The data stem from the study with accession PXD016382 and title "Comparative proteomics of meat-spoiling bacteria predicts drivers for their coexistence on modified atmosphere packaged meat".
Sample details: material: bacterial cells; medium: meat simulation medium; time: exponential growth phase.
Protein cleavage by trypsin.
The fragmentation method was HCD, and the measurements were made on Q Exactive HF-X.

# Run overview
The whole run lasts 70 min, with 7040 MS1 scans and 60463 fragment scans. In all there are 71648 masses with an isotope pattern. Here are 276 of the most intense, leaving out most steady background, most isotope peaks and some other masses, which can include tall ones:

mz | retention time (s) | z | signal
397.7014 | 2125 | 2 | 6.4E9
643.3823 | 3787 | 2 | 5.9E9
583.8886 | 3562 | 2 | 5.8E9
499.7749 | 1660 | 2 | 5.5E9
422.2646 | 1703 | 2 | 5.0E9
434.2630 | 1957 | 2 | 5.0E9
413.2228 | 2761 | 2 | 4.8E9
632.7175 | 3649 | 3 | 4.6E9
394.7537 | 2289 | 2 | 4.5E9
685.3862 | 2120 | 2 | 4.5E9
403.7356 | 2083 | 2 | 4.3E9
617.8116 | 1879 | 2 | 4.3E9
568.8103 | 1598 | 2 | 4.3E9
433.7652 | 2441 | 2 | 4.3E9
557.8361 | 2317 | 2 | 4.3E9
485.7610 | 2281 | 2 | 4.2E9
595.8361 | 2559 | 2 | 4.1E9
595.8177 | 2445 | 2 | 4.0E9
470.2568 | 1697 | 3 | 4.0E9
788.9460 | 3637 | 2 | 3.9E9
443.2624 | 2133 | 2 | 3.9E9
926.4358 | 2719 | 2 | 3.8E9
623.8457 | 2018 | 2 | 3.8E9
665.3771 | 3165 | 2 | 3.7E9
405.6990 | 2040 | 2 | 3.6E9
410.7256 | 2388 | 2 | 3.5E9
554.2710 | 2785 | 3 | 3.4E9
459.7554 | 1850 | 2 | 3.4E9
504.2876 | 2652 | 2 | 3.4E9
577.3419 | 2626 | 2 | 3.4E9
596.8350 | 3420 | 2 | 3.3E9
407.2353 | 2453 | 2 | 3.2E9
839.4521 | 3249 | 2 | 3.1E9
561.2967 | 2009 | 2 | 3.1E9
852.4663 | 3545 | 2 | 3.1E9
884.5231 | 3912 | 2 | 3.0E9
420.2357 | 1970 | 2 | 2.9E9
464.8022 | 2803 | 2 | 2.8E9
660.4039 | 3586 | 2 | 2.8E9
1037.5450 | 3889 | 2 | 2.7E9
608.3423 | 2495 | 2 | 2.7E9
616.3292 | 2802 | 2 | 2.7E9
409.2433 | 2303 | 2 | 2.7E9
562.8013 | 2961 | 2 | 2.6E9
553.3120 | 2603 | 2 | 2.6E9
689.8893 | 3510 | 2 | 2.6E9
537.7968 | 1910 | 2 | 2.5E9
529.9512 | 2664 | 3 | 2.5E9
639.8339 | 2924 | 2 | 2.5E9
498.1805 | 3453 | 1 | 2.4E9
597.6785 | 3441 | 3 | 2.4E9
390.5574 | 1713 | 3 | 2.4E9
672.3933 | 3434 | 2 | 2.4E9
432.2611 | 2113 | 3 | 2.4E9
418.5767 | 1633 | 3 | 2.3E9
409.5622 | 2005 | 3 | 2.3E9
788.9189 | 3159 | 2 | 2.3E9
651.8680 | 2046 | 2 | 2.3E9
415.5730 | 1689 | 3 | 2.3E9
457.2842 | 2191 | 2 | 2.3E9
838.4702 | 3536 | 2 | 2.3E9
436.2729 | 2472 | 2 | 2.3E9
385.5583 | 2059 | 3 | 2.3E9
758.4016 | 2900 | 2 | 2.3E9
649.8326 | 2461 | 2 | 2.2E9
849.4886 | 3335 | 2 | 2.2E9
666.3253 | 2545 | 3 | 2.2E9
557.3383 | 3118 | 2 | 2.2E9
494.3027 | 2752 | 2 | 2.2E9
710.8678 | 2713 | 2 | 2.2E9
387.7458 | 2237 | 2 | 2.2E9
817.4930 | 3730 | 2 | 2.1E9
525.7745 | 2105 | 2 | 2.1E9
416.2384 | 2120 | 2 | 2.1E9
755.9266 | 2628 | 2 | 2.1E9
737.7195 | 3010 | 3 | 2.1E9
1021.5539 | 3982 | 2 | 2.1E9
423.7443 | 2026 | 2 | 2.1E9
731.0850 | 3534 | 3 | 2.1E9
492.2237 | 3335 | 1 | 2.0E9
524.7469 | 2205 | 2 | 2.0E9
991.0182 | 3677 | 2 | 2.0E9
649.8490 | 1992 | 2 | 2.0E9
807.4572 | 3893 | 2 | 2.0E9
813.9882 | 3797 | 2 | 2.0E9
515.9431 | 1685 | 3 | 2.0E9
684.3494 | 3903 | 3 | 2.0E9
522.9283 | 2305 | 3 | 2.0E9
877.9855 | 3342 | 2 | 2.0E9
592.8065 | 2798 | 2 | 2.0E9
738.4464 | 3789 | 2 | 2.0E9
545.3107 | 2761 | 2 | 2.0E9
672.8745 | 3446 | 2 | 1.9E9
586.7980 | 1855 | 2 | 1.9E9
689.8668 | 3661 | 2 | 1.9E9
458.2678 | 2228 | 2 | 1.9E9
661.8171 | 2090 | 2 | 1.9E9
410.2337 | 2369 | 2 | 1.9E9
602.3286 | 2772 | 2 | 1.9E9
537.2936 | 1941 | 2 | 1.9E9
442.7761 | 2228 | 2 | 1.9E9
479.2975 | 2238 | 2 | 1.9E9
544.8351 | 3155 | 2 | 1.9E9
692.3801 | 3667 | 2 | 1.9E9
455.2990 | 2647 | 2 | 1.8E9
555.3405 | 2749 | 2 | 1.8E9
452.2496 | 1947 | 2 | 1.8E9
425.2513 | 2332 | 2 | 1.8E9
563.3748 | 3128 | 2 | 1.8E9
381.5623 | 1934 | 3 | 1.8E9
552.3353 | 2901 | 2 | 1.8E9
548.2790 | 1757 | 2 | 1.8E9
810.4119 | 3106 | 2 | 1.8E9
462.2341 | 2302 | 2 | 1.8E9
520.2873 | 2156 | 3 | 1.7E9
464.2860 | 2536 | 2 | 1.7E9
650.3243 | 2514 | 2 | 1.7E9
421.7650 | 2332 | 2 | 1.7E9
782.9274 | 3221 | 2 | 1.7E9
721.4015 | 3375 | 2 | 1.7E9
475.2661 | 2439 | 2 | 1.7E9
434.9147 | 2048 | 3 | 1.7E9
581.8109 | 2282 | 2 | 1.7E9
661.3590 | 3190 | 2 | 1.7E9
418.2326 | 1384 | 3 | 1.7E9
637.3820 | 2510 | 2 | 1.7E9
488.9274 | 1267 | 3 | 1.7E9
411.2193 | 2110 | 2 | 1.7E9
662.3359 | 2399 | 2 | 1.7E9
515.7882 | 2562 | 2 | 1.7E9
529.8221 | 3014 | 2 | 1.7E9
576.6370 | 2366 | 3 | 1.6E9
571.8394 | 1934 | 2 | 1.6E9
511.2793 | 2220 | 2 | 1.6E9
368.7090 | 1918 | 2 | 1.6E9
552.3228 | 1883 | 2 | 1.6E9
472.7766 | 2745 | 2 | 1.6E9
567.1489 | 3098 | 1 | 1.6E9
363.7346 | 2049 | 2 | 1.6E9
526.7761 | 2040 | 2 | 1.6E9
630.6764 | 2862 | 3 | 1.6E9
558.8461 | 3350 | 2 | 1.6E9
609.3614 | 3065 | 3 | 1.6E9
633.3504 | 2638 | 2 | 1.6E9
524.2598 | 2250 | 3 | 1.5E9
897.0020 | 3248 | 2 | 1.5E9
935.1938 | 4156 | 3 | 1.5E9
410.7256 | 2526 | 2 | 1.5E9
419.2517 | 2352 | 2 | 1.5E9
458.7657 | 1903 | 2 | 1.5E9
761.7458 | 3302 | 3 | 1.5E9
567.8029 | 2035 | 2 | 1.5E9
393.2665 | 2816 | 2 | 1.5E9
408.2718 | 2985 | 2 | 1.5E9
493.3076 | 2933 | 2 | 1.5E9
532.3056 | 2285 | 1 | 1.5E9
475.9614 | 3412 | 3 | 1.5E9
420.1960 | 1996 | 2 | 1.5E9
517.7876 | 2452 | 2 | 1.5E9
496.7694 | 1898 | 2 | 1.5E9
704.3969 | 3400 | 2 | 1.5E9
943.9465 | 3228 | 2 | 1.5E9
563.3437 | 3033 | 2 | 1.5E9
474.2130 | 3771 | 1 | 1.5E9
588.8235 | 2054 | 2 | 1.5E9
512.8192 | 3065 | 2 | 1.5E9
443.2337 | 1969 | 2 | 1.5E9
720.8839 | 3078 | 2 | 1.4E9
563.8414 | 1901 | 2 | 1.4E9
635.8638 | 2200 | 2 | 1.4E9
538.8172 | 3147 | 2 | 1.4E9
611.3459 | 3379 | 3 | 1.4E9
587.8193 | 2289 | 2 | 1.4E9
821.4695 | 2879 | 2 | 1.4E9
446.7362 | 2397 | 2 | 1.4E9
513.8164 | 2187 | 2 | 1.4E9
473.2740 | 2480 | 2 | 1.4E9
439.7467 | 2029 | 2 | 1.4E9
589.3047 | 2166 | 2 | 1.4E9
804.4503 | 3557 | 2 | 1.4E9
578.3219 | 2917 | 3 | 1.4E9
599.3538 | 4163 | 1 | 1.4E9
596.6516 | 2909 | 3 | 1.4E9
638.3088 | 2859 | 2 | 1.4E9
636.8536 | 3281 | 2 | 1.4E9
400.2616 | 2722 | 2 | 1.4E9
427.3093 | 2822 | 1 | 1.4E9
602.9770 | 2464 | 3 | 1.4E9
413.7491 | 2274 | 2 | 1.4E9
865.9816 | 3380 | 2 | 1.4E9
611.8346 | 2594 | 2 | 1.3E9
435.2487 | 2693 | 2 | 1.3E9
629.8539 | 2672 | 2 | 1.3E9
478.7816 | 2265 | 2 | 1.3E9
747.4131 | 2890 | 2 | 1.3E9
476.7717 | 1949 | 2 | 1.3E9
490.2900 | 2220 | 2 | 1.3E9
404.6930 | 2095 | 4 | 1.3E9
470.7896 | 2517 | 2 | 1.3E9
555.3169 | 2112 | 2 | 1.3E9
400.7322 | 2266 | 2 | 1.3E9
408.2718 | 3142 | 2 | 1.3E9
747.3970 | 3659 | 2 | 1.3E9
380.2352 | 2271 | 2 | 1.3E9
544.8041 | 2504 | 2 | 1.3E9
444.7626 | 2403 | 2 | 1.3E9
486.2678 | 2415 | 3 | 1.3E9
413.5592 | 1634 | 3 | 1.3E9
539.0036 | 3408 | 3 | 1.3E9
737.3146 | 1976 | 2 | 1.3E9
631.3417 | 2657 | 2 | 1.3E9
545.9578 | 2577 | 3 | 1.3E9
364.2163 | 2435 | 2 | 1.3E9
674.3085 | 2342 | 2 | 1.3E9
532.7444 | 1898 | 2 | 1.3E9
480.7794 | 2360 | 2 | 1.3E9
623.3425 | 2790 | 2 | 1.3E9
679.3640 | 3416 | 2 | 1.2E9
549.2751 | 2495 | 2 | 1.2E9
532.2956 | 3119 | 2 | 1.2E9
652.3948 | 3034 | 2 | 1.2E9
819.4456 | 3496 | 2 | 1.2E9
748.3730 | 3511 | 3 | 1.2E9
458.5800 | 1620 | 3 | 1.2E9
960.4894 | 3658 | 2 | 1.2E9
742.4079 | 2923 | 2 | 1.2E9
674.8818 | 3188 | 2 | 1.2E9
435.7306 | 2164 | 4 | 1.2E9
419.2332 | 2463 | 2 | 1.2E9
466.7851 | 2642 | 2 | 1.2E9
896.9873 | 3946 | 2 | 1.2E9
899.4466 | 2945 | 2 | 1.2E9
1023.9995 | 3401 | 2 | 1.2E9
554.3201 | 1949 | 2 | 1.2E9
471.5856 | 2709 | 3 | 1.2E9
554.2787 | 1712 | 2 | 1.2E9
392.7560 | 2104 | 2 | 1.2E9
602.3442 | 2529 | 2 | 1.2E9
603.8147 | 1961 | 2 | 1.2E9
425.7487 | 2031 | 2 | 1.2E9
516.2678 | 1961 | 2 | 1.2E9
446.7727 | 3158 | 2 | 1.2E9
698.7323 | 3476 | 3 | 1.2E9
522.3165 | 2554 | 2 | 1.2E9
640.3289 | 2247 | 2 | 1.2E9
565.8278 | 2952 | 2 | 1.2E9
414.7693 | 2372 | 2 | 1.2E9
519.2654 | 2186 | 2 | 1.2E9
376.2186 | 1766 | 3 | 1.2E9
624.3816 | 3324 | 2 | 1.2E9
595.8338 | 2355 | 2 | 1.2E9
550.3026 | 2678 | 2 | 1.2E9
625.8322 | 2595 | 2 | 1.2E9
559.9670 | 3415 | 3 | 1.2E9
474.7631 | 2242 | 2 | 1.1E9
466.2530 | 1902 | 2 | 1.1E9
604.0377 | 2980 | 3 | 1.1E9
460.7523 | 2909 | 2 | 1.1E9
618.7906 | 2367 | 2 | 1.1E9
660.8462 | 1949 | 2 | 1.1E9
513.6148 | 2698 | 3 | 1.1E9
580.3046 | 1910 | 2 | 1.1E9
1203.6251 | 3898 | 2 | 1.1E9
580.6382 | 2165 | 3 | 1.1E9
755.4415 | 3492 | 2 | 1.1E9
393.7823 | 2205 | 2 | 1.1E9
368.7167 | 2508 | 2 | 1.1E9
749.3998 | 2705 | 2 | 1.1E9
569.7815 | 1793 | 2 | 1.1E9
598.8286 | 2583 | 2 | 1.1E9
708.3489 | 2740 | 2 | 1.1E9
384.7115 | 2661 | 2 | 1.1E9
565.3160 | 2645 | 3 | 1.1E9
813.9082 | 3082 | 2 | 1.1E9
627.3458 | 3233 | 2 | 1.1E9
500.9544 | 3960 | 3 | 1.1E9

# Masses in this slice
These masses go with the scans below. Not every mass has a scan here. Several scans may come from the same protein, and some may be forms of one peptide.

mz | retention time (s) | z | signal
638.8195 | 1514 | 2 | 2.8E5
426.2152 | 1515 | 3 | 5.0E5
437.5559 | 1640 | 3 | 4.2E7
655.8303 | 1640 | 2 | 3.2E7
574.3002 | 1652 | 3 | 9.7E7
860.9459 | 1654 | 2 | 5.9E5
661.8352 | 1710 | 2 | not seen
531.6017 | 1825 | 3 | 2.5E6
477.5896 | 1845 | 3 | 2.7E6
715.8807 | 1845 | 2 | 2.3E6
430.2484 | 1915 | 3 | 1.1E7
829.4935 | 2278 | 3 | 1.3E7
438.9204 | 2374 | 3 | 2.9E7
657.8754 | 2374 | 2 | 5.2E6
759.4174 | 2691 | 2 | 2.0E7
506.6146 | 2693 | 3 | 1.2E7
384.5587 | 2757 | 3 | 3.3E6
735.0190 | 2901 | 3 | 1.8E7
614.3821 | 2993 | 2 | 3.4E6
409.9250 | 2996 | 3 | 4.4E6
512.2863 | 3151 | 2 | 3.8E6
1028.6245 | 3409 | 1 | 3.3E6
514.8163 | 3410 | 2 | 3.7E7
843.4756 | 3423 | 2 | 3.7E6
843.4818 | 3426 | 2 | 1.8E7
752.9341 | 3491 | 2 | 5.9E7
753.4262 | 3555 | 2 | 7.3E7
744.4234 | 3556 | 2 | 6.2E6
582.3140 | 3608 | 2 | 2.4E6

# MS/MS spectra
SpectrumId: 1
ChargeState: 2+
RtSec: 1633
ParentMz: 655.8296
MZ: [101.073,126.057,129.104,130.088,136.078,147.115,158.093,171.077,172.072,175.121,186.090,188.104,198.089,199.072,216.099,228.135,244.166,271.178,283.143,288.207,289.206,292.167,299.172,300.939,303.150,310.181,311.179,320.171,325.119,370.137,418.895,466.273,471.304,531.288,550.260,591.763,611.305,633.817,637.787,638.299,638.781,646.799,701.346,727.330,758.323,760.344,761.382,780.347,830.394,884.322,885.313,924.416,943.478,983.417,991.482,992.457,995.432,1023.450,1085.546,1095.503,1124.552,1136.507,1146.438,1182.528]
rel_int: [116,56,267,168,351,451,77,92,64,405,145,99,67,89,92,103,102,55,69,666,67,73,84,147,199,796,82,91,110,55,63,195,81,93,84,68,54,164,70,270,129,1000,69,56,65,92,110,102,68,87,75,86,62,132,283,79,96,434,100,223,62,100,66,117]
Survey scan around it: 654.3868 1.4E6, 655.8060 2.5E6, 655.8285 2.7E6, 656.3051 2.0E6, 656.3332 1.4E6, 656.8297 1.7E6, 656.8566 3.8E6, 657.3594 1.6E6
Suggested sequence: YRTETENELR (confident)
Peak assignments: {"136.078": "immonium Y", "158.093": "y1-NH3", "175.121": "y1", "271.178": "y2-NH3", "288.207": "y2", "303.150": "b2-NH3", "320.171": "b2", "531.288": "y4", "550.260": "b4", "761.382": "y6", "780.347": "b6", "991.482": "y8", "1023.450": "b8", "1136.507": "b9"}

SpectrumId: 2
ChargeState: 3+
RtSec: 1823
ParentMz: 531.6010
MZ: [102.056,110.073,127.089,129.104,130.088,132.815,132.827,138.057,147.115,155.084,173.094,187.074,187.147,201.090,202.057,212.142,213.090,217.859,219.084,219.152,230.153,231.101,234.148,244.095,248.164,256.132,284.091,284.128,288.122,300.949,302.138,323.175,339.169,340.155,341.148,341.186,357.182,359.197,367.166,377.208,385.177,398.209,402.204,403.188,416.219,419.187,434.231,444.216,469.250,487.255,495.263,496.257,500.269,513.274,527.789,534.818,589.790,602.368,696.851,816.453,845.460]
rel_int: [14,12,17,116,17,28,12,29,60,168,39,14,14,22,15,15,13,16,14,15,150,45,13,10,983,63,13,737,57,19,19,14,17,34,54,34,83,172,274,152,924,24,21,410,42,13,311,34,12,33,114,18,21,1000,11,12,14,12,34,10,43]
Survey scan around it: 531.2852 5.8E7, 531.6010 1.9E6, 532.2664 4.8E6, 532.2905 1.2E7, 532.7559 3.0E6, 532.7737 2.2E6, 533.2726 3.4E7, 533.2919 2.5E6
Suggested sequence: AETLDNKEESLESK (fairly confident)
Peak assignments: {"102.056": "immonium E", "129.104": "y1-H2O", "130.088": "y1-NH3", "147.115": "y1", "173.094": "a2", "201.090": "b2", "234.148": "y2", "284.128": "b3-H2O", "302.138": "b3", "589.790": "y10++", "696.851": "y12++"}

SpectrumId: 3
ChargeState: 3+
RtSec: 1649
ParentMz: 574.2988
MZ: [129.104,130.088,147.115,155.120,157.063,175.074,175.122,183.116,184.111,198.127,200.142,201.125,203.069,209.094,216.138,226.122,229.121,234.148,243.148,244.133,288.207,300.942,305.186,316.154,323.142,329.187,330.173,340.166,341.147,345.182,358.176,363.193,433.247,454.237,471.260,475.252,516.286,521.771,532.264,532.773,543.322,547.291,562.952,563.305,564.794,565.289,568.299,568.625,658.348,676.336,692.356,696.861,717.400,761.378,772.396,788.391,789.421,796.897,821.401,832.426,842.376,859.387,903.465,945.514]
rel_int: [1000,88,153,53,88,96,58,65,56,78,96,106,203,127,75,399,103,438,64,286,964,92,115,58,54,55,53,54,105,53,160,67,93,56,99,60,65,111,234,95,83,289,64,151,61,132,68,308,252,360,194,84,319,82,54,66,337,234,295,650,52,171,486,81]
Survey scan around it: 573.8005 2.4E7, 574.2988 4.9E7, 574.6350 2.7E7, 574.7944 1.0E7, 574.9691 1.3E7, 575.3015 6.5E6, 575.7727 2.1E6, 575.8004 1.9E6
Compared with scan 2, the neutral mass is about 128.09 Da heavier. Shared peaks include that scan's y1, y2 and y12++. Moved by the same mass: scan 2's b2 to 329.187 (b3 here).
Suggested sequence: KAETLDNKEESLESK (confident)
Peak assignments: {"129.104": "y1-H2O", "130.088": "y1-NH3", "147.115": "y1", "183.116": "b2-NH3", "200.142": "b2", "216.138": "y2-H2O", "234.148": "y2", "329.187": "b3", "330.173": "TLD internal", "345.182": "y3-H2O", "363.193": "y3", "475.252": "y8++", "543.322": "b5", "568.299": "precursor-H2O+++", "568.625": "precursor-NH3+++", "658.348": "b6", "692.356": "y6", "696.861": "y12++", "761.378": "y13++", "772.396": "b7", "788.391": "y14-NH3++", "796.897": "y14++", "821.401": "y7"}
Likely interfering peptide: DKNLEGSDIR (2+, m/z 573.80): y1 175.122, b2 244.133, y2 288.207, b3 358.176, b4 471.260, y5 547.291, y6 676.336, y7 789.421, b8 859.387, y8 903.465

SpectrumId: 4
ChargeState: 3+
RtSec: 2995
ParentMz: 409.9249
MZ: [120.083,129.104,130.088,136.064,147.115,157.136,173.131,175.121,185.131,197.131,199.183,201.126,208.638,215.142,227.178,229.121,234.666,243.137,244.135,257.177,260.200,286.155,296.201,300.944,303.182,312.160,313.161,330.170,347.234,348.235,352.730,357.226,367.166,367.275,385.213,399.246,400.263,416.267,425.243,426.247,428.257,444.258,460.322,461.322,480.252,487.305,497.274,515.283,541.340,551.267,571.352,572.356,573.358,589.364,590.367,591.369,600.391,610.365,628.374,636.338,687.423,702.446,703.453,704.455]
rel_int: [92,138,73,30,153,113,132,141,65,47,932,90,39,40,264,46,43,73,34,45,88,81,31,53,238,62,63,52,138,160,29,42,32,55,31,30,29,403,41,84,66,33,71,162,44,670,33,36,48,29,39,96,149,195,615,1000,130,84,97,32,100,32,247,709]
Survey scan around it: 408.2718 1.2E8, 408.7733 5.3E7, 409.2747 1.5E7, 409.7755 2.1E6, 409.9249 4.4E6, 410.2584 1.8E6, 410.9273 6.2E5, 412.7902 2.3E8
Suggested sequence: AKDLLSLAIQR (confident)
Peak assignments: {"175.121": "y1", "208.638": "y3++", "286.155": "y2-NH3", "303.182": "y2", "400.263": "a4", "416.267": "y3", "428.257": "b4", "487.305": "y4", "541.340": "b5", "600.391": "y5", "610.365": "b6-H2O", "628.374": "b6", "687.423": "y6"}

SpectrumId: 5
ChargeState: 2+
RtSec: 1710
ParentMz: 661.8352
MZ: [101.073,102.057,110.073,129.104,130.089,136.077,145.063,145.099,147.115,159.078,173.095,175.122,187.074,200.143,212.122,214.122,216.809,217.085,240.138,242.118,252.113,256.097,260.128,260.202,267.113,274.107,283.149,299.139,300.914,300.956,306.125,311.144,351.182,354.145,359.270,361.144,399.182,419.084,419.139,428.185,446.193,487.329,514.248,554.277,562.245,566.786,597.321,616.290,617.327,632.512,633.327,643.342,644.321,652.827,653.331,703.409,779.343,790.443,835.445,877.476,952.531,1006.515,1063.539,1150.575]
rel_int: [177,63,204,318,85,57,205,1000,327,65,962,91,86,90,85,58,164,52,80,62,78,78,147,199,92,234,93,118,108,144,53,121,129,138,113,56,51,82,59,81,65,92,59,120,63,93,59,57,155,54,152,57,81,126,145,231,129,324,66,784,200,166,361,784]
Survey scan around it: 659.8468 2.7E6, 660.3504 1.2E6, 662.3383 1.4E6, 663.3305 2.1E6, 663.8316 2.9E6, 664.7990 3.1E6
Suggested sequence: TASGESSSEQVIK (confident)
Peak assignments: {"101.073": "immonium Q", "102.057": "immonium E", "129.104": "y1-H2O", "130.089": "y1-NH3", "145.063": "SG internal", "145.099": "a2", "147.115": "y1", "159.078": "AS internal", "173.095": "b2", "187.074": "GE internal", "217.085": "ES internal", "242.118": "b3-H2O", "256.097": "SGE-H2O internal", "260.128": "b3", "260.202": "y2", "274.107": "SGE internal", "299.139": "b4-H2O", "359.270": "y3", "428.185": "b5-H2O", "446.193": "b5", "487.329": "y4", "566.786": "y11-H2O++", "652.827": "precursor-H2O++", "653.331": "precursor-H2O++ M+1", "703.409": "y6", "790.443": "y7", "877.476": "y8", "1006.515": "y9", "1063.539": "y10", "1150.575": "y11"}

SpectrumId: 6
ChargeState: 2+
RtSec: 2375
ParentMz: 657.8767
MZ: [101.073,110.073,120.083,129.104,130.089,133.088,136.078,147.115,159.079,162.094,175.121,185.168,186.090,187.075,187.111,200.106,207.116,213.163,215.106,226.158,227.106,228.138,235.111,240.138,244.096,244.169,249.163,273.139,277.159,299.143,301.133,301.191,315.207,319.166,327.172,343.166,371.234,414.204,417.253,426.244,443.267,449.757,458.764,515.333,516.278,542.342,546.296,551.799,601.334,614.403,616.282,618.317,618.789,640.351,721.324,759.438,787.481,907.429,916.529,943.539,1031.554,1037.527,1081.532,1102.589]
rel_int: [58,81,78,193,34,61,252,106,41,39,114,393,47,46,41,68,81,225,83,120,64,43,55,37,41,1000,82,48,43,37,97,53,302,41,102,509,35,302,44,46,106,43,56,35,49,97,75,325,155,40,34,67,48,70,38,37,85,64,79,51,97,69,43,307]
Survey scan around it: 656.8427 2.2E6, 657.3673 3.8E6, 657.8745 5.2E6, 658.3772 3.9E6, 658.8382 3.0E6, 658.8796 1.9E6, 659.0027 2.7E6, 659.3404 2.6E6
Suggested sequence: LVADEKLELER (confident)
Peak assignments: {"175.121": "y1", "185.168": "a2", "213.163": "b2", "371.234": "EKL internal", "417.253": "y3", "449.757": "y7-H2O++", "458.764": "y7++", "516.278": "y8++", "546.296": "y4", "551.799": "y9++", "601.334": "y10++", "787.481": "y6", "916.529": "y7", "1031.554": "y8", "1102.589": "y9"}

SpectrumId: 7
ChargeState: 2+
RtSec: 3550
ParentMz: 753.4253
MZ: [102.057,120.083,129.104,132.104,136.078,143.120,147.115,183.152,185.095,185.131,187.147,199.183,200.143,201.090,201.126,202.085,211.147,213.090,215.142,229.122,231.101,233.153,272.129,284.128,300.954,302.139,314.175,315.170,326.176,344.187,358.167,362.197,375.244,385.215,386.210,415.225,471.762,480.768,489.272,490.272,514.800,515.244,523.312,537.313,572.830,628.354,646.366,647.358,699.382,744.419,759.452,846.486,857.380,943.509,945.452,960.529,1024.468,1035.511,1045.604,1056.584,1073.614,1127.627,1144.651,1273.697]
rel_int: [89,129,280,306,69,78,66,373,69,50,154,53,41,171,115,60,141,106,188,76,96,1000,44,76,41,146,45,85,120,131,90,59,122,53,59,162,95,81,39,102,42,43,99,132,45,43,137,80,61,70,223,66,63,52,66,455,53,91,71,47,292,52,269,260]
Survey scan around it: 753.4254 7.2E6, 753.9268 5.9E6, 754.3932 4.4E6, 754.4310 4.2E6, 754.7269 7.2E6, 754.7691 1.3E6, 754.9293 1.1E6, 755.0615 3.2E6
Suggested sequence: KFVN[Deamidated]GVISNIAETI (confident)
Peak assignments: {"102.057": "immonium E", "120.083": "immonium F", "132.104": "y1", "185.131": "IA internal", "201.090": "AE internal", "201.126": "IS internal", "202.085": "SN internal", "213.090": "ET-H2O internal", "215.142": "y2-H2O", "231.101": "ET internal", "233.153": "y2", "272.129": "VN[Deamidated]G internal", "284.128": "AET-H2O internal", "302.139": "AET internal", "314.175": "IAE internal", "315.170": "ISN internal", "344.187": "y3-H2O", "362.197": "y3", "375.244": "b3", "385.215": "N[Deamidated]GVI internal", "386.210": "SNIA internal", "415.225": "y4-H2O", "471.762": "b9-H2O++", "480.768": "b9++", "490.272": "b4", "537.313": "b10++", "572.830": "b11++", "628.354": "b6-H2O", "646.366": "b6", "744.419": "precursor-H2O++", "759.452": "b7", "846.486": "b8", "943.509": "b9-NH3", "960.529": "b9", "1056.584": "b10-NH3", "1073.614": "b10", "1127.627": "b11-NH3", "1144.651": "b11", "1273.697": "b12"}

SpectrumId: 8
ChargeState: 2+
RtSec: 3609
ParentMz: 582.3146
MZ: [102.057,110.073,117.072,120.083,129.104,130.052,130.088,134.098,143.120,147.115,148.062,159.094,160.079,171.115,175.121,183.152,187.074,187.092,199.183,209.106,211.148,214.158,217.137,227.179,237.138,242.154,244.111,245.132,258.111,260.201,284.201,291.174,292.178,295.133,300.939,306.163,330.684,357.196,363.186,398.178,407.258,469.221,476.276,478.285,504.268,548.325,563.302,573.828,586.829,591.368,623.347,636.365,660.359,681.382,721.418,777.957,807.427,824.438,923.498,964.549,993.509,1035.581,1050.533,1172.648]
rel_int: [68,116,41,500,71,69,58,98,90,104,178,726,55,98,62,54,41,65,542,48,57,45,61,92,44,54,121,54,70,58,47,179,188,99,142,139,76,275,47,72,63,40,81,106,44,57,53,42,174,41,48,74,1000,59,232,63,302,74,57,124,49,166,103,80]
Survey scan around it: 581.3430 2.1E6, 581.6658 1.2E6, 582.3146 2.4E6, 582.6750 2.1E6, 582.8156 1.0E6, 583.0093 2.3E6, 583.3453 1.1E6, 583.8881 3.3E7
Suggested sequence: LGWFPSLGMR (confident)
Peak assignments: {"120.083": "immonium F", "143.120": "a2", "159.094": "immonium W", "171.115": "b2", "175.121": "y1", "217.137": "FP-CO internal", "244.111": "GW internal", "245.132": "FP internal", "306.163": "y2", "330.684": "y6++", "357.196": "b3", "363.186": "y3", "476.276": "y4", "504.268": "b4", "563.302": "y5", "660.359": "y6", "807.427": "y7", "993.509": "y8", "1050.533": "y9"}

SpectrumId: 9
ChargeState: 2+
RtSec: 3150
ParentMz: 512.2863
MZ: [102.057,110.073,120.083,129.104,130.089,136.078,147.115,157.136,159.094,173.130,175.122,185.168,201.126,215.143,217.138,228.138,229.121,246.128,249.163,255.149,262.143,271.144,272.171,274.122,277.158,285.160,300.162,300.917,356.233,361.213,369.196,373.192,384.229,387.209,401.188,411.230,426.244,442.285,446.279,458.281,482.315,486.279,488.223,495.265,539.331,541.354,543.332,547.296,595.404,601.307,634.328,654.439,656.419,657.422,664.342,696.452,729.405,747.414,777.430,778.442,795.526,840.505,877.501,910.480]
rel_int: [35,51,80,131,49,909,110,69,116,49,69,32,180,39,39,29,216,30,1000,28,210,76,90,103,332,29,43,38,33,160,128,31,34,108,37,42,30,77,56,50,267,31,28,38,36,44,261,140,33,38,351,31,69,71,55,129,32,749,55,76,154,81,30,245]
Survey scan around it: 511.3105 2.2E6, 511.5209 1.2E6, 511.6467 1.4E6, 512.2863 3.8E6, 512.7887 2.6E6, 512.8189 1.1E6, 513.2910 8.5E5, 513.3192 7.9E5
Suggested sequence: LYLSWVDK (confident)
Peak assignments: {"129.104": "y1-H2O", "130.089": "y1-NH3", "136.078": "immonium Y", "147.115": "y1", "159.094": "immonium W", "173.130": "LS-CO internal", "201.126": "LS internal", "246.128": "SW-CO internal", "249.163": "a2", "262.143": "y2", "274.122": "SW internal", "277.158": "b2", "361.213": "y3", "369.196": "LSW-H2O internal", "373.192": "SWV internal", "387.209": "LSW internal", "401.188": "WVD internal", "486.279": "LSWV internal", "488.223": "SWVD internal", "547.296": "y4", "634.328": "y5", "729.405": "y6-H2O", "747.414": "y6", "910.480": "y7"}

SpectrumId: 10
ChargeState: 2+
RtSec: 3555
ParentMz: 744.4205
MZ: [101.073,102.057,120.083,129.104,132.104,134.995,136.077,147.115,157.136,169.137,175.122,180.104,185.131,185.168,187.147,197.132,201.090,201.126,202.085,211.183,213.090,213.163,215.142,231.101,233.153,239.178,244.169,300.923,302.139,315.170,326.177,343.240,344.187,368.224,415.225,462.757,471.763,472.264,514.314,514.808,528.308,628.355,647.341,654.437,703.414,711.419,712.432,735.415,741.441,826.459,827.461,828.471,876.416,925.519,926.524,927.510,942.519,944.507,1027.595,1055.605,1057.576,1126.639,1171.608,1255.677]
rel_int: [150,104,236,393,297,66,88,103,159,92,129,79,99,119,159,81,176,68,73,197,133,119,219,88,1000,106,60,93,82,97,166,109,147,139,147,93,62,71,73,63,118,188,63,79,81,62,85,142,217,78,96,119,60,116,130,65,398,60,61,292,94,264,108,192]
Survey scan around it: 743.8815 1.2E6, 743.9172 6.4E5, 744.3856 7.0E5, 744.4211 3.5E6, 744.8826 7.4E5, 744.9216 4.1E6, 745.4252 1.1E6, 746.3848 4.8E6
Compared with scan 7, this peptide measures about 18.01 Da lighter. The peaks in common include that scan's y1 and y2. Moved by the same mass: scan 7's b4 to 472.264, b6 to 628.355, b7 to 741.441, b8 to 828.471, b9 to 942.519.
Suggested sequence: KFVN[Ammonia-loss]GVISNIAETI (leaning)
Peak assignments: {"102.057": "immonium E", "120.083": "immonium F", "132.104": "y1", "157.136": "IA-CO internal", "185.131": "IA internal", "185.168": "VI-CO internal", "201.090": "AE internal", "201.126": "IS internal", "202.085": "SN internal", "213.090": "ET-H2O internal", "213.163": "VI internal", "215.142": "y2-H2O", "231.101": "ET internal", "233.153": "y2", "302.139": "AET internal", "315.170": "ISN internal", "344.187": "y3-H2O", "415.225": "y4-H2O", "462.757": "b9-H2O++", "471.763": "b9++", "472.264": "b4", "528.308": "b10++", "628.355": "b6", "735.415": "precursor-H2O++", "741.441": "b7", "828.471": "b8", "942.519": "b9", "1055.605": "b10", "1126.639": "b11", "1255.677": "b12"}

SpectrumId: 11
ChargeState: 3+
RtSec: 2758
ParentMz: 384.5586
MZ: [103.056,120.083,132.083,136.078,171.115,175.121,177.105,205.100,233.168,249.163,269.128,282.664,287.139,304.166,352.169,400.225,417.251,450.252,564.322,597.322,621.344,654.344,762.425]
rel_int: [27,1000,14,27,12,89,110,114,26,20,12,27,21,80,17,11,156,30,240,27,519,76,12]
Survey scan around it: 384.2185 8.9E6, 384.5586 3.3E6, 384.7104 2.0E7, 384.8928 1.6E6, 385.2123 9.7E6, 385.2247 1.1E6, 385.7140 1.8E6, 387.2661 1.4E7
Suggested sequence: LYLSWVDKK (tentative)
Peak assignments: {"136.078": "immonium Y", "249.163": "a2", "762.425": "b6"}

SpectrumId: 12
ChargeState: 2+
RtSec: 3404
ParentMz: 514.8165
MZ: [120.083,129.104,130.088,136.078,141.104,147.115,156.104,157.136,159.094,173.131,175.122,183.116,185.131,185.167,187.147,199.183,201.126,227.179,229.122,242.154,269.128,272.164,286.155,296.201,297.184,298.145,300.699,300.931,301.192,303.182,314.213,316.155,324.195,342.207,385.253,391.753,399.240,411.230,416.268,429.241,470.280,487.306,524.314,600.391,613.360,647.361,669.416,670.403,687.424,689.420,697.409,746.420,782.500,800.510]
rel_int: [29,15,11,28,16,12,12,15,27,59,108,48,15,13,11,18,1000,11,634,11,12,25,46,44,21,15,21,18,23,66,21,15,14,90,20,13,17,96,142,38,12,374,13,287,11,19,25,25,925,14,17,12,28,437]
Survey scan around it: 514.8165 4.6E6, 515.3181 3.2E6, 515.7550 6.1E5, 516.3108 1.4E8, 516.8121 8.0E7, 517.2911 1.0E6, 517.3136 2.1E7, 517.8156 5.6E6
Against scan 4, this peptide measures about 199.13 Da lighter. The peaks in common include that scan's y1, y2, y3, y4, y5 and y6. Moved by the same mass: that scan's b4 to 229.122 (b2 here), b5 to 342.207 (b3 here), b6 to 429.241 (b4 here).
Suggested sequence: DLLSLAIQR (confident)
Peak assignments: {"157.136": "LA-CO internal", "175.122": "y1", "185.131": "LA internal", "199.183": "LL-CO internal", "201.126": "a2", "227.179": "LL internal", "229.122": "b2", "242.154": "IQ internal", "272.164": "SLA internal", "286.155": "y2-NH3", "300.699": "y5++", "303.182": "y2", "314.213": "a3", "324.195": "b3-H2O", "342.207": "b3", "385.253": "LSLA internal", "391.753": "y7-H2O++", "399.240": "y3-NH3", "411.230": "b4-H2O", "416.268": "y3", "429.241": "b4", "470.280": "y4-NH3", "487.306": "y4", "524.314": "b5-H2O", "600.391": "y5", "613.360": "b6", "669.416": "y6-H2O", "670.403": "y6-NH3", "687.424": "y6", "782.500": "y7-H2O", "800.510": "y7"}

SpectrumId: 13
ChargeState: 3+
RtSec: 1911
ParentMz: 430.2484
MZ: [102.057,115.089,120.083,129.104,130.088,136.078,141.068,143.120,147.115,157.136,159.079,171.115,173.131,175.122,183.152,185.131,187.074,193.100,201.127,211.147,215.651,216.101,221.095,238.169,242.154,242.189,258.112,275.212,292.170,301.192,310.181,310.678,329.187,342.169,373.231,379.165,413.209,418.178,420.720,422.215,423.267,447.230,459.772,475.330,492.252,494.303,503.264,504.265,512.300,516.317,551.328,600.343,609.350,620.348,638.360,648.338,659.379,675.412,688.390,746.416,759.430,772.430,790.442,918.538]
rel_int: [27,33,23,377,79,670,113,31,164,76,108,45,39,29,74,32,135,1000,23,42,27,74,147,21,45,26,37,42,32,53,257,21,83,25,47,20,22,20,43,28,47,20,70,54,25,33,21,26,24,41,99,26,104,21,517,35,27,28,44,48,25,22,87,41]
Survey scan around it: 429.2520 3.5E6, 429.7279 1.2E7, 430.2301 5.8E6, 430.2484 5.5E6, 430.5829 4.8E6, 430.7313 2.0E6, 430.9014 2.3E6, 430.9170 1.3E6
Suggested sequence: ADALKDAESLKK (confident)
Peak assignments: {"102.057": "immonium E", "129.104": "y1-H2O", "130.088": "y1-NH3", "147.115": "y1", "159.079": "a2", "187.074": "b2", "238.169": "y4++", "258.112": "b3", "275.212": "y2", "459.772": "y8++", "475.330": "y4", "516.317": "y9++", "600.343": "y11-H2O++", "609.350": "y11++", "675.412": "y6", "772.430": "y7-H2O", "790.442": "y7", "918.538": "y8"}

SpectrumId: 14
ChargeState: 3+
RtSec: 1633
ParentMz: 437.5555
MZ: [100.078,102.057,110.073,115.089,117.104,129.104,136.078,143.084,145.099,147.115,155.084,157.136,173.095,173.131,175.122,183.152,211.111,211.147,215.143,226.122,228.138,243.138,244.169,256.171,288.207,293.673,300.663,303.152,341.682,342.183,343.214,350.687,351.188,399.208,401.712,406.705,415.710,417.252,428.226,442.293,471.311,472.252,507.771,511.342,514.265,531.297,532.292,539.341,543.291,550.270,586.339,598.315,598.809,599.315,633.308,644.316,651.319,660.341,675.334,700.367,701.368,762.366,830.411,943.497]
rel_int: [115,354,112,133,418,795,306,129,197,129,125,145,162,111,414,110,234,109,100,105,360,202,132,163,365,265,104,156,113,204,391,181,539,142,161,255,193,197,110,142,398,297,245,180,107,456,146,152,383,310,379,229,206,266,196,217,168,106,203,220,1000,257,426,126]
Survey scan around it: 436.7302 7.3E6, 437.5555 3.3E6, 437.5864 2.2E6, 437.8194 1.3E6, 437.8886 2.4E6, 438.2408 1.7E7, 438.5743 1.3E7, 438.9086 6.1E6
The same neutral mass as scan 1, in a different charge state and at about the same time. The peaks in common include scan 1's b4, y1, y2 and y4.
Suggested sequence: YRTETENELR (confident)
Peak assignments: {"102.057": "immonium E", "136.078": "immonium Y", "175.122": "y1", "288.207": "y2", "303.152": "b2-NH3", "417.252": "y3", "514.265": "y4-NH3", "531.297": "y4", "550.270": "b4", "633.308": "b5-H2O", "651.319": "b5", "660.341": "y5"}

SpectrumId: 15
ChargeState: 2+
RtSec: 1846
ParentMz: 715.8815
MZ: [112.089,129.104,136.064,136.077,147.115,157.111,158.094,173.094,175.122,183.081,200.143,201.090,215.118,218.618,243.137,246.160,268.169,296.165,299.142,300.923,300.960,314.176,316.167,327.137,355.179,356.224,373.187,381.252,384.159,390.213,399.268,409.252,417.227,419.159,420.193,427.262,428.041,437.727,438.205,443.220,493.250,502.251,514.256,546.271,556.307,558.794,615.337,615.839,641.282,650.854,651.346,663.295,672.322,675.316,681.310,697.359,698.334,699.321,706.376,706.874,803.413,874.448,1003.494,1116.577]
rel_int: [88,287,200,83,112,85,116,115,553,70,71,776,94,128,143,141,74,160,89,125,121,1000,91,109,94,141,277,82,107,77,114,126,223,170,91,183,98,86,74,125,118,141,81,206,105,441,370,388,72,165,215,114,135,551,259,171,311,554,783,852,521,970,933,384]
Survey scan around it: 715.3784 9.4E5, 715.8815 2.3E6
Suggested sequence: EALLEAKEENQR at M+1 (confident)
Peak assignments: {"112.089": "immonium R-NH3", "157.111": "y1-H2O", "158.094": "y1-NH3", "173.094": "a2", "175.122": "y1", "183.081": "b2-H2O", "200.143": "AK internal", "201.090": "b2", "243.137": "LE internal", "296.165": "b3-H2O", "314.176": "b3", "356.224": "LLE internal", "399.268": "a4", "409.252": "b4-H2O", "417.227": "y3", "427.262": "b4", "437.727": "y7++", "493.250": "y8-H2O++", "502.251": "y8++", "546.271": "y4", "556.307": "b5", "558.794": "y9++", "615.337": "y10++", "615.839": "y10++ M+1", "650.854": "y11++", "675.316": "y5", "706.376": "precursor-H2O++", "706.874": "precursor-H2O++ M+1", "803.413": "y6", "874.448": "y7", "1003.494": "y8", "1116.577": "y9"}

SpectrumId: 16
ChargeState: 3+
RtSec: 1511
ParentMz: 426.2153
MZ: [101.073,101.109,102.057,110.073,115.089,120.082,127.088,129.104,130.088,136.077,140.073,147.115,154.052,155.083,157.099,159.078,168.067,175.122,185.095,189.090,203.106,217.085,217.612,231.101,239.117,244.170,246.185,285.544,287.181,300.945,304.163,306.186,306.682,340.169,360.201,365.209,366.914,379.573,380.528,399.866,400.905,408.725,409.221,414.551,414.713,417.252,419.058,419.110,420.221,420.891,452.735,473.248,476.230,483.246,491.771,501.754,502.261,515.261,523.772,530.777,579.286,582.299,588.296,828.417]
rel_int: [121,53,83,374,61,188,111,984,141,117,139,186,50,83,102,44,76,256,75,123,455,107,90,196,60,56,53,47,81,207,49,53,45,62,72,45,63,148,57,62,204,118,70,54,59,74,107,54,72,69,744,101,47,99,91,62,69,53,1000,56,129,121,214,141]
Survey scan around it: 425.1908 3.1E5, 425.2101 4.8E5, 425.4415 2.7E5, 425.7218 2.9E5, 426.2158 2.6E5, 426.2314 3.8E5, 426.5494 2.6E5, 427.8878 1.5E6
Suggested sequence: TETENELRER (confident)
Peak assignments: {"102.057": "immonium E", "175.122": "y1", "203.106": "a2", "231.101": "b2", "287.181": "y4++", "304.163": "y2", "408.725": "y6++", "473.248": "y7++", "515.261": "y8-NH3++", "523.772": "y8++", "579.286": "y9-H2O++", "588.296": "y9++"}

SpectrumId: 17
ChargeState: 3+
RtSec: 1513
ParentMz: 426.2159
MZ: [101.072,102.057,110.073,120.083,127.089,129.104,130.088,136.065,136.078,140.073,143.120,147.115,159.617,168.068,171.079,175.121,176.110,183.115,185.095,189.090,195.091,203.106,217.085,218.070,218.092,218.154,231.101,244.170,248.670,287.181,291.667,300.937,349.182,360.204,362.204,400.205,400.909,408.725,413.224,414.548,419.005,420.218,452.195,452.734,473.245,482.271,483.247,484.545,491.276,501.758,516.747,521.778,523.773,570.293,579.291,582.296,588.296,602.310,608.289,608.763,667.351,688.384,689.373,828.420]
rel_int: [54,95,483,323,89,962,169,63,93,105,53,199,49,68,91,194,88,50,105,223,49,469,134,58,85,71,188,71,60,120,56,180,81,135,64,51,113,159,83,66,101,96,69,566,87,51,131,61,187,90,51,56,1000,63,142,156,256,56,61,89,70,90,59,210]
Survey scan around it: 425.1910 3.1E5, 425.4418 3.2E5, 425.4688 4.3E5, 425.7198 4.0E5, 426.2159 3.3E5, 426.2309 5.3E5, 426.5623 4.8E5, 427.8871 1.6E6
Same precursor as scan 16 and at about the same time. Shared peaks include that scan's b2, y1, y4++, y6++, y7++, y8++ and y9++.
Suggested sequence: TETENELRER (confident)
Peak assignments: {"102.057": "immonium E", "175.121": "y1", "203.106": "a2", "231.101": "b2", "287.181": "y4++", "408.725": "y6++", "473.245": "y7++", "523.773": "y8++", "579.291": "y9-H2O++", "588.296": "y9++"}

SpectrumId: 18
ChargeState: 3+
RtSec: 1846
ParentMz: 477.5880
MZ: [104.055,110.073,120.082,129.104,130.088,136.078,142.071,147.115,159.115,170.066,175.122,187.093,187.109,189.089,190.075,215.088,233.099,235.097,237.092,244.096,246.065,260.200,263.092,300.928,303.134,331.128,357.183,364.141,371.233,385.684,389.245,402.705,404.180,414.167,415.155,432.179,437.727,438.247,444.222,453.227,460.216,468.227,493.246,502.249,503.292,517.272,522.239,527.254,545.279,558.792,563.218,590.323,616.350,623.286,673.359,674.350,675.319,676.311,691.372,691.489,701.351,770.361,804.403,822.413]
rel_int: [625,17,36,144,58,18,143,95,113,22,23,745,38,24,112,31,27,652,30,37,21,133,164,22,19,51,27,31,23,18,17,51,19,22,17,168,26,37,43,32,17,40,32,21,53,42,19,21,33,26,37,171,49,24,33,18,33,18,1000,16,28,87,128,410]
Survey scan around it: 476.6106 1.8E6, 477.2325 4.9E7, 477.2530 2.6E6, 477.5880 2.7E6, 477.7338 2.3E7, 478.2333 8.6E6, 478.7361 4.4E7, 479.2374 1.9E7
Suggested sequence: EALLEAKEENQR at M+1 (doubtful)
Peak assignments: {"175.122": "y1", "437.727": "y7++", "493.246": "y8-H2O++", "502.249": "y8++", "558.792": "y9++"}

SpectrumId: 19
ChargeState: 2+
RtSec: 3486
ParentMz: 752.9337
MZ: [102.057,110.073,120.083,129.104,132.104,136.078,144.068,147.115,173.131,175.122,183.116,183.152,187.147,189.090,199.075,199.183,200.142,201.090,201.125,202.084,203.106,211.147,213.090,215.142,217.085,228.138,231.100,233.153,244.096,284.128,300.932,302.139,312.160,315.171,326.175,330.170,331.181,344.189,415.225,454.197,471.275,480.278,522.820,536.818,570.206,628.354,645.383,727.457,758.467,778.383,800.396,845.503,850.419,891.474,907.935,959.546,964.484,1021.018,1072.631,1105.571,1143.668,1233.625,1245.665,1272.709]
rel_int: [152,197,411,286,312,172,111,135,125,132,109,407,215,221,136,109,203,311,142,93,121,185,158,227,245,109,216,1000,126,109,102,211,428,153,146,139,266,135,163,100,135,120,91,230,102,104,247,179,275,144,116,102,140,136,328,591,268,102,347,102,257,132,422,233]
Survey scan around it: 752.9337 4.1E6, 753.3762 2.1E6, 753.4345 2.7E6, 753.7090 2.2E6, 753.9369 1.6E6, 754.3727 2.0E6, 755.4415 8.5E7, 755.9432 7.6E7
Compared with scan 7, the neutral mass is about 0.98 Da lighter. Recurring here: scan 7's y1 and y2. Shifted by that mass, divided by the ion's charge: scan 7's b6 to 645.383, b7 to 758.467, b8 to 845.503, b9 to 959.546, b9++ to 480.278.
Suggested sequence: KFVNGVISNIAETI (confident)
Peak assignments: {"102.057": "immonium E", "120.083": "immonium F", "132.104": "y1", "215.142": "y2-H2O", "233.153": "y2", "284.128": "AET-H2O internal", "302.139": "AET internal", "315.171": "ISN internal", "344.189": "y3-H2O", "415.225": "y4-H2O", "471.275": "b4-H2O", "480.278": "b9++", "536.818": "b10++", "628.354": "b6-NH3", "645.383": "b6", "758.467": "b7", "845.503": "b8", "959.546": "b9", "1072.631": "b10", "1143.668": "b11", "1272.709": "b12"}

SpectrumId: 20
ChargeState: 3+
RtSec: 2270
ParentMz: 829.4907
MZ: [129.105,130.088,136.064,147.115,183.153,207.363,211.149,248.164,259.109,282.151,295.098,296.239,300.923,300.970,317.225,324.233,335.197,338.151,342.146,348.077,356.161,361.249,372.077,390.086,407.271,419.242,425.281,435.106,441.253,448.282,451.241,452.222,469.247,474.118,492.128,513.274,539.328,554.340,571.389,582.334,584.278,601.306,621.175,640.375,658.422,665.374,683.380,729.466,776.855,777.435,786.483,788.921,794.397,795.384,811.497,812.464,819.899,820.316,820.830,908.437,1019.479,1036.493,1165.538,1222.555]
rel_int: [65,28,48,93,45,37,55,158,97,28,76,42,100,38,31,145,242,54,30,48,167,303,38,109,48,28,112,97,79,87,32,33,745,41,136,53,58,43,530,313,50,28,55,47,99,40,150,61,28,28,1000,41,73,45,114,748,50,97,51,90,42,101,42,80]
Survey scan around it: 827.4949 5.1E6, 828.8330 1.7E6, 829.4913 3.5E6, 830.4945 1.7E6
Suggested sequence: unassigned

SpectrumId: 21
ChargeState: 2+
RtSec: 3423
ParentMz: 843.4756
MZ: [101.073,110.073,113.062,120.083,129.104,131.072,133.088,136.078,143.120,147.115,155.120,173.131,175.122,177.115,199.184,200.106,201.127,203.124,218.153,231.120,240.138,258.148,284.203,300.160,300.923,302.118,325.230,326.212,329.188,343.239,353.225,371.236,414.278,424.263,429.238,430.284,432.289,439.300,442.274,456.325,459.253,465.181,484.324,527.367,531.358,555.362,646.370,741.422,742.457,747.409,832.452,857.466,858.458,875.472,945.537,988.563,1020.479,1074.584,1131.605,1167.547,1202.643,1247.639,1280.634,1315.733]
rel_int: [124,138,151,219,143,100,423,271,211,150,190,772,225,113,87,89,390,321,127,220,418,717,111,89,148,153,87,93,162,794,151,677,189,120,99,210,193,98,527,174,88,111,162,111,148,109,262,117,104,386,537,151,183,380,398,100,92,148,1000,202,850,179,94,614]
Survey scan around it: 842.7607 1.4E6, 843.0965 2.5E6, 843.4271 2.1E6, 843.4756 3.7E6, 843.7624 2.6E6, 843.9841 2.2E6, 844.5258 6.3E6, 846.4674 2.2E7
Suggested sequence: LSGILAGELGEDVTLAK (fairly confident)
Peak assignments: {"129.104": "y1-H2O", "147.115": "y1", "173.131": "a2", "201.127": "b2", "218.153": "y2", "240.138": "b3-H2O", "258.148": "b3", "284.203": "GIL internal", "300.160": "GEL internal", "343.239": "a4", "353.225": "b4-H2O", "371.236": "b4", "414.278": "y4-H2O", "429.238": "DVTL internal", "432.289": "y4", "456.325": "a5", "484.324": "b5", "527.367": "a6", "531.358": "y5", "555.362": "b6", "741.422": "b8", "832.452": "y8", "945.537": "y9", "1074.584": "y10", "1131.605": "y11", "1202.643": "y12", "1315.733": "y13"}

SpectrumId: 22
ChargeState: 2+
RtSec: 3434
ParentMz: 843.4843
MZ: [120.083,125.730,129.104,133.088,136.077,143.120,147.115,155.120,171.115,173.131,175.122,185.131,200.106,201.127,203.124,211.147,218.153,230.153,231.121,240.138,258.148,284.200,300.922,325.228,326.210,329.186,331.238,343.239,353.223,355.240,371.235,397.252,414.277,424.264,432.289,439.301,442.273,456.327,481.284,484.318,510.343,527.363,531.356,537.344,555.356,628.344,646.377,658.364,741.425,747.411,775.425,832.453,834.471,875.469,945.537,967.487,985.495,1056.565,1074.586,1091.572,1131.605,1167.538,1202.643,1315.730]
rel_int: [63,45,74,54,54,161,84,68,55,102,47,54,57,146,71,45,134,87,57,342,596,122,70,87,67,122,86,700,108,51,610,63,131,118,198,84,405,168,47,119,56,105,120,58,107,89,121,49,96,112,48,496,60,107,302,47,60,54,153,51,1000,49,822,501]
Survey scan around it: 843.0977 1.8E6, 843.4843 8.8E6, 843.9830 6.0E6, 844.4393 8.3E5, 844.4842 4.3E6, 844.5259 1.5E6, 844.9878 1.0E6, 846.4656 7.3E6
Same precursor as scan 21 and at about the same time. Recurring here: scan 21's y4, y5, y8, y9, y10, y11, y12 and y13.
Suggested sequence: LSGILAGELGEDVTLAK (confident)
Peak assignments: {"129.104": "y1-H2O", "143.120": "GI-CO internal", "147.115": "y1", "171.115": "GI internal", "173.131": "a2", "185.131": "LA internal", "201.127": "b2", "218.153": "y2", "230.153": "a3", "240.138": "b3-H2O", "258.148": "b3", "284.200": "GIL internal", "331.238": "y3", "343.239": "a4", "353.223": "b4-H2O", "355.240": "GILA internal", "371.235": "b4", "414.277": "y4-H2O", "432.289": "y4", "456.327": "a5", "484.318": "b5", "527.363": "a6", "531.356": "y5", "537.344": "b6-H2O", "555.356": "b6", "646.377": "y6", "658.364": "y13++", "741.425": "b8", "775.425": "y7", "832.453": "y8", "834.471": "precursor-H2O++", "945.537": "y9", "1056.565": "y10-H2O", "1074.586": "y10", "1131.605": "y11", "1202.643": "y12", "1315.730": "y13"}

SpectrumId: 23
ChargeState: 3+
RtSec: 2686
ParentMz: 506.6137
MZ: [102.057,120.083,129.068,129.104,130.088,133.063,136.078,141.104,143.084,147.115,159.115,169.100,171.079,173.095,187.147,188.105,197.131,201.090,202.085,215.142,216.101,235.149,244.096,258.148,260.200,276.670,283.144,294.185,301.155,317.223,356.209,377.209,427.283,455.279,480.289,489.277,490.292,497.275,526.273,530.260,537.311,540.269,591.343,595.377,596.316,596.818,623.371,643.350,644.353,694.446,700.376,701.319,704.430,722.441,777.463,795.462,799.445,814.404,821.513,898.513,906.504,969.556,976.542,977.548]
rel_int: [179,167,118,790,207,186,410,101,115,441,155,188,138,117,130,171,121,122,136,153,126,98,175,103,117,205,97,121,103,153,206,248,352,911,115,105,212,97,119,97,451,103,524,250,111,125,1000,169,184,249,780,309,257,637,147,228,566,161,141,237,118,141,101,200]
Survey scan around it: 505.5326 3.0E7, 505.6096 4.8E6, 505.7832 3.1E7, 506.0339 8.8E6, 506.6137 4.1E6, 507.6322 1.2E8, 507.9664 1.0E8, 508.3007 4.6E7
Suggested sequence: DQAKEEILTLTEK (confident)
Peak assignments: {"102.057": "immonium E", "129.104": "y1-H2O", "130.088": "y1-NH3", "147.115": "y1", "216.101": "a2", "244.096": "b2", "258.148": "y2-H2O", "377.209": "y3", "490.292": "y4", "591.343": "y5", "701.319": "b6", "704.430": "y6", "814.404": "b7"}

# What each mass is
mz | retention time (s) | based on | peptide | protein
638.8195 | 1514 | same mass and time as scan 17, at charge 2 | TETENELRER | rny
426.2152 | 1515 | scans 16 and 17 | TETENELRER | rny
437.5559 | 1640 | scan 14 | YRTETENELR | rny
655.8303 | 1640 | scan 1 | YRTETENELR | rny
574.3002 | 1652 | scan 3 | KAETLDNKEESLESK | rny
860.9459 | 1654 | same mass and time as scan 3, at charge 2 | KAETLDNKEESLESK | rny
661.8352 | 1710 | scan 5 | TASGESSSEQVIK | DUF1510 domain-containing protein (A0A291KHM4)
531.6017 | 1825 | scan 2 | AETLDNKEESLESK | rny
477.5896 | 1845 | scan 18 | EALLEAKEENQR at M+1 (only a guess) | rny, if the peptide is right
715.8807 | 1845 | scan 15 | EALLEAKEENQR at M+1 | rny
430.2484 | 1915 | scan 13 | ADALKDAESLKK | rny
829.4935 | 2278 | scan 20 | unlabelled | -
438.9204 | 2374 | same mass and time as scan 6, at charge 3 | LVADEKLELER | rny
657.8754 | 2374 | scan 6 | LVADEKLELER | rny
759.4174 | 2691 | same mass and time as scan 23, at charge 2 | DQAKEEILTLTEK | rny
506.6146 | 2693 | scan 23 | DQAKEEILTLTEK | rny
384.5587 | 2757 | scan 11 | LYLSWVDKK (uncertain) | DUF1510 domain-containing protein (A0A291KHM4), if the peptide is right
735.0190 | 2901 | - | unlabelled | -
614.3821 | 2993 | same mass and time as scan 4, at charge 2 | AKDLLSLAIQR | rny
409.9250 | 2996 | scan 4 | AKDLLSLAIQR | rny
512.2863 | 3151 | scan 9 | LYLSWVDK | DUF1510 domain-containing protein (A0A291KHM4)
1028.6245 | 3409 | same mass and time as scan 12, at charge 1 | DLLSLAIQR | rny
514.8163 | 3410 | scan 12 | DLLSLAIQR | rny
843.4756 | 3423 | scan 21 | LSGILAGELGEDVTLAK | rny
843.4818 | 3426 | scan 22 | LSGILAGELGEDVTLAK | rny
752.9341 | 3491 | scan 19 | KFVNGVISNIAETI | nusB
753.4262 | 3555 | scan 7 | KFVN[Deamidated]GVISNIAETI | nusB
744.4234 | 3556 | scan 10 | KFVN[Ammonia-loss]GVISNIAETI (uncertain) | nusB, if the peptide is right
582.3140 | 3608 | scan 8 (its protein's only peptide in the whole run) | LGWFPSLGMR | appB (rests on one peptide)

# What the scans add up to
- Scans 1, 2, 3, 4, 6, 12, 13, 14, 15, 16, 17, 21, 22 and 23: 11 peptides of Ribonuclease Y (rny, A0A1D2LR56). These scans cover residues 45-80, 101-115, 136-146, 153-165, 190-200 and 346-362 of its 520 residues. Scan 18 may belong here too.
- Scans 5 and 9: 2 peptides of DUF1510 domain-containing protein (BTBSAS_110038, A0A291KHM4). These scans cover residues 87-99 and 212-219 of its 236 residues. Scan 11 may belong here too.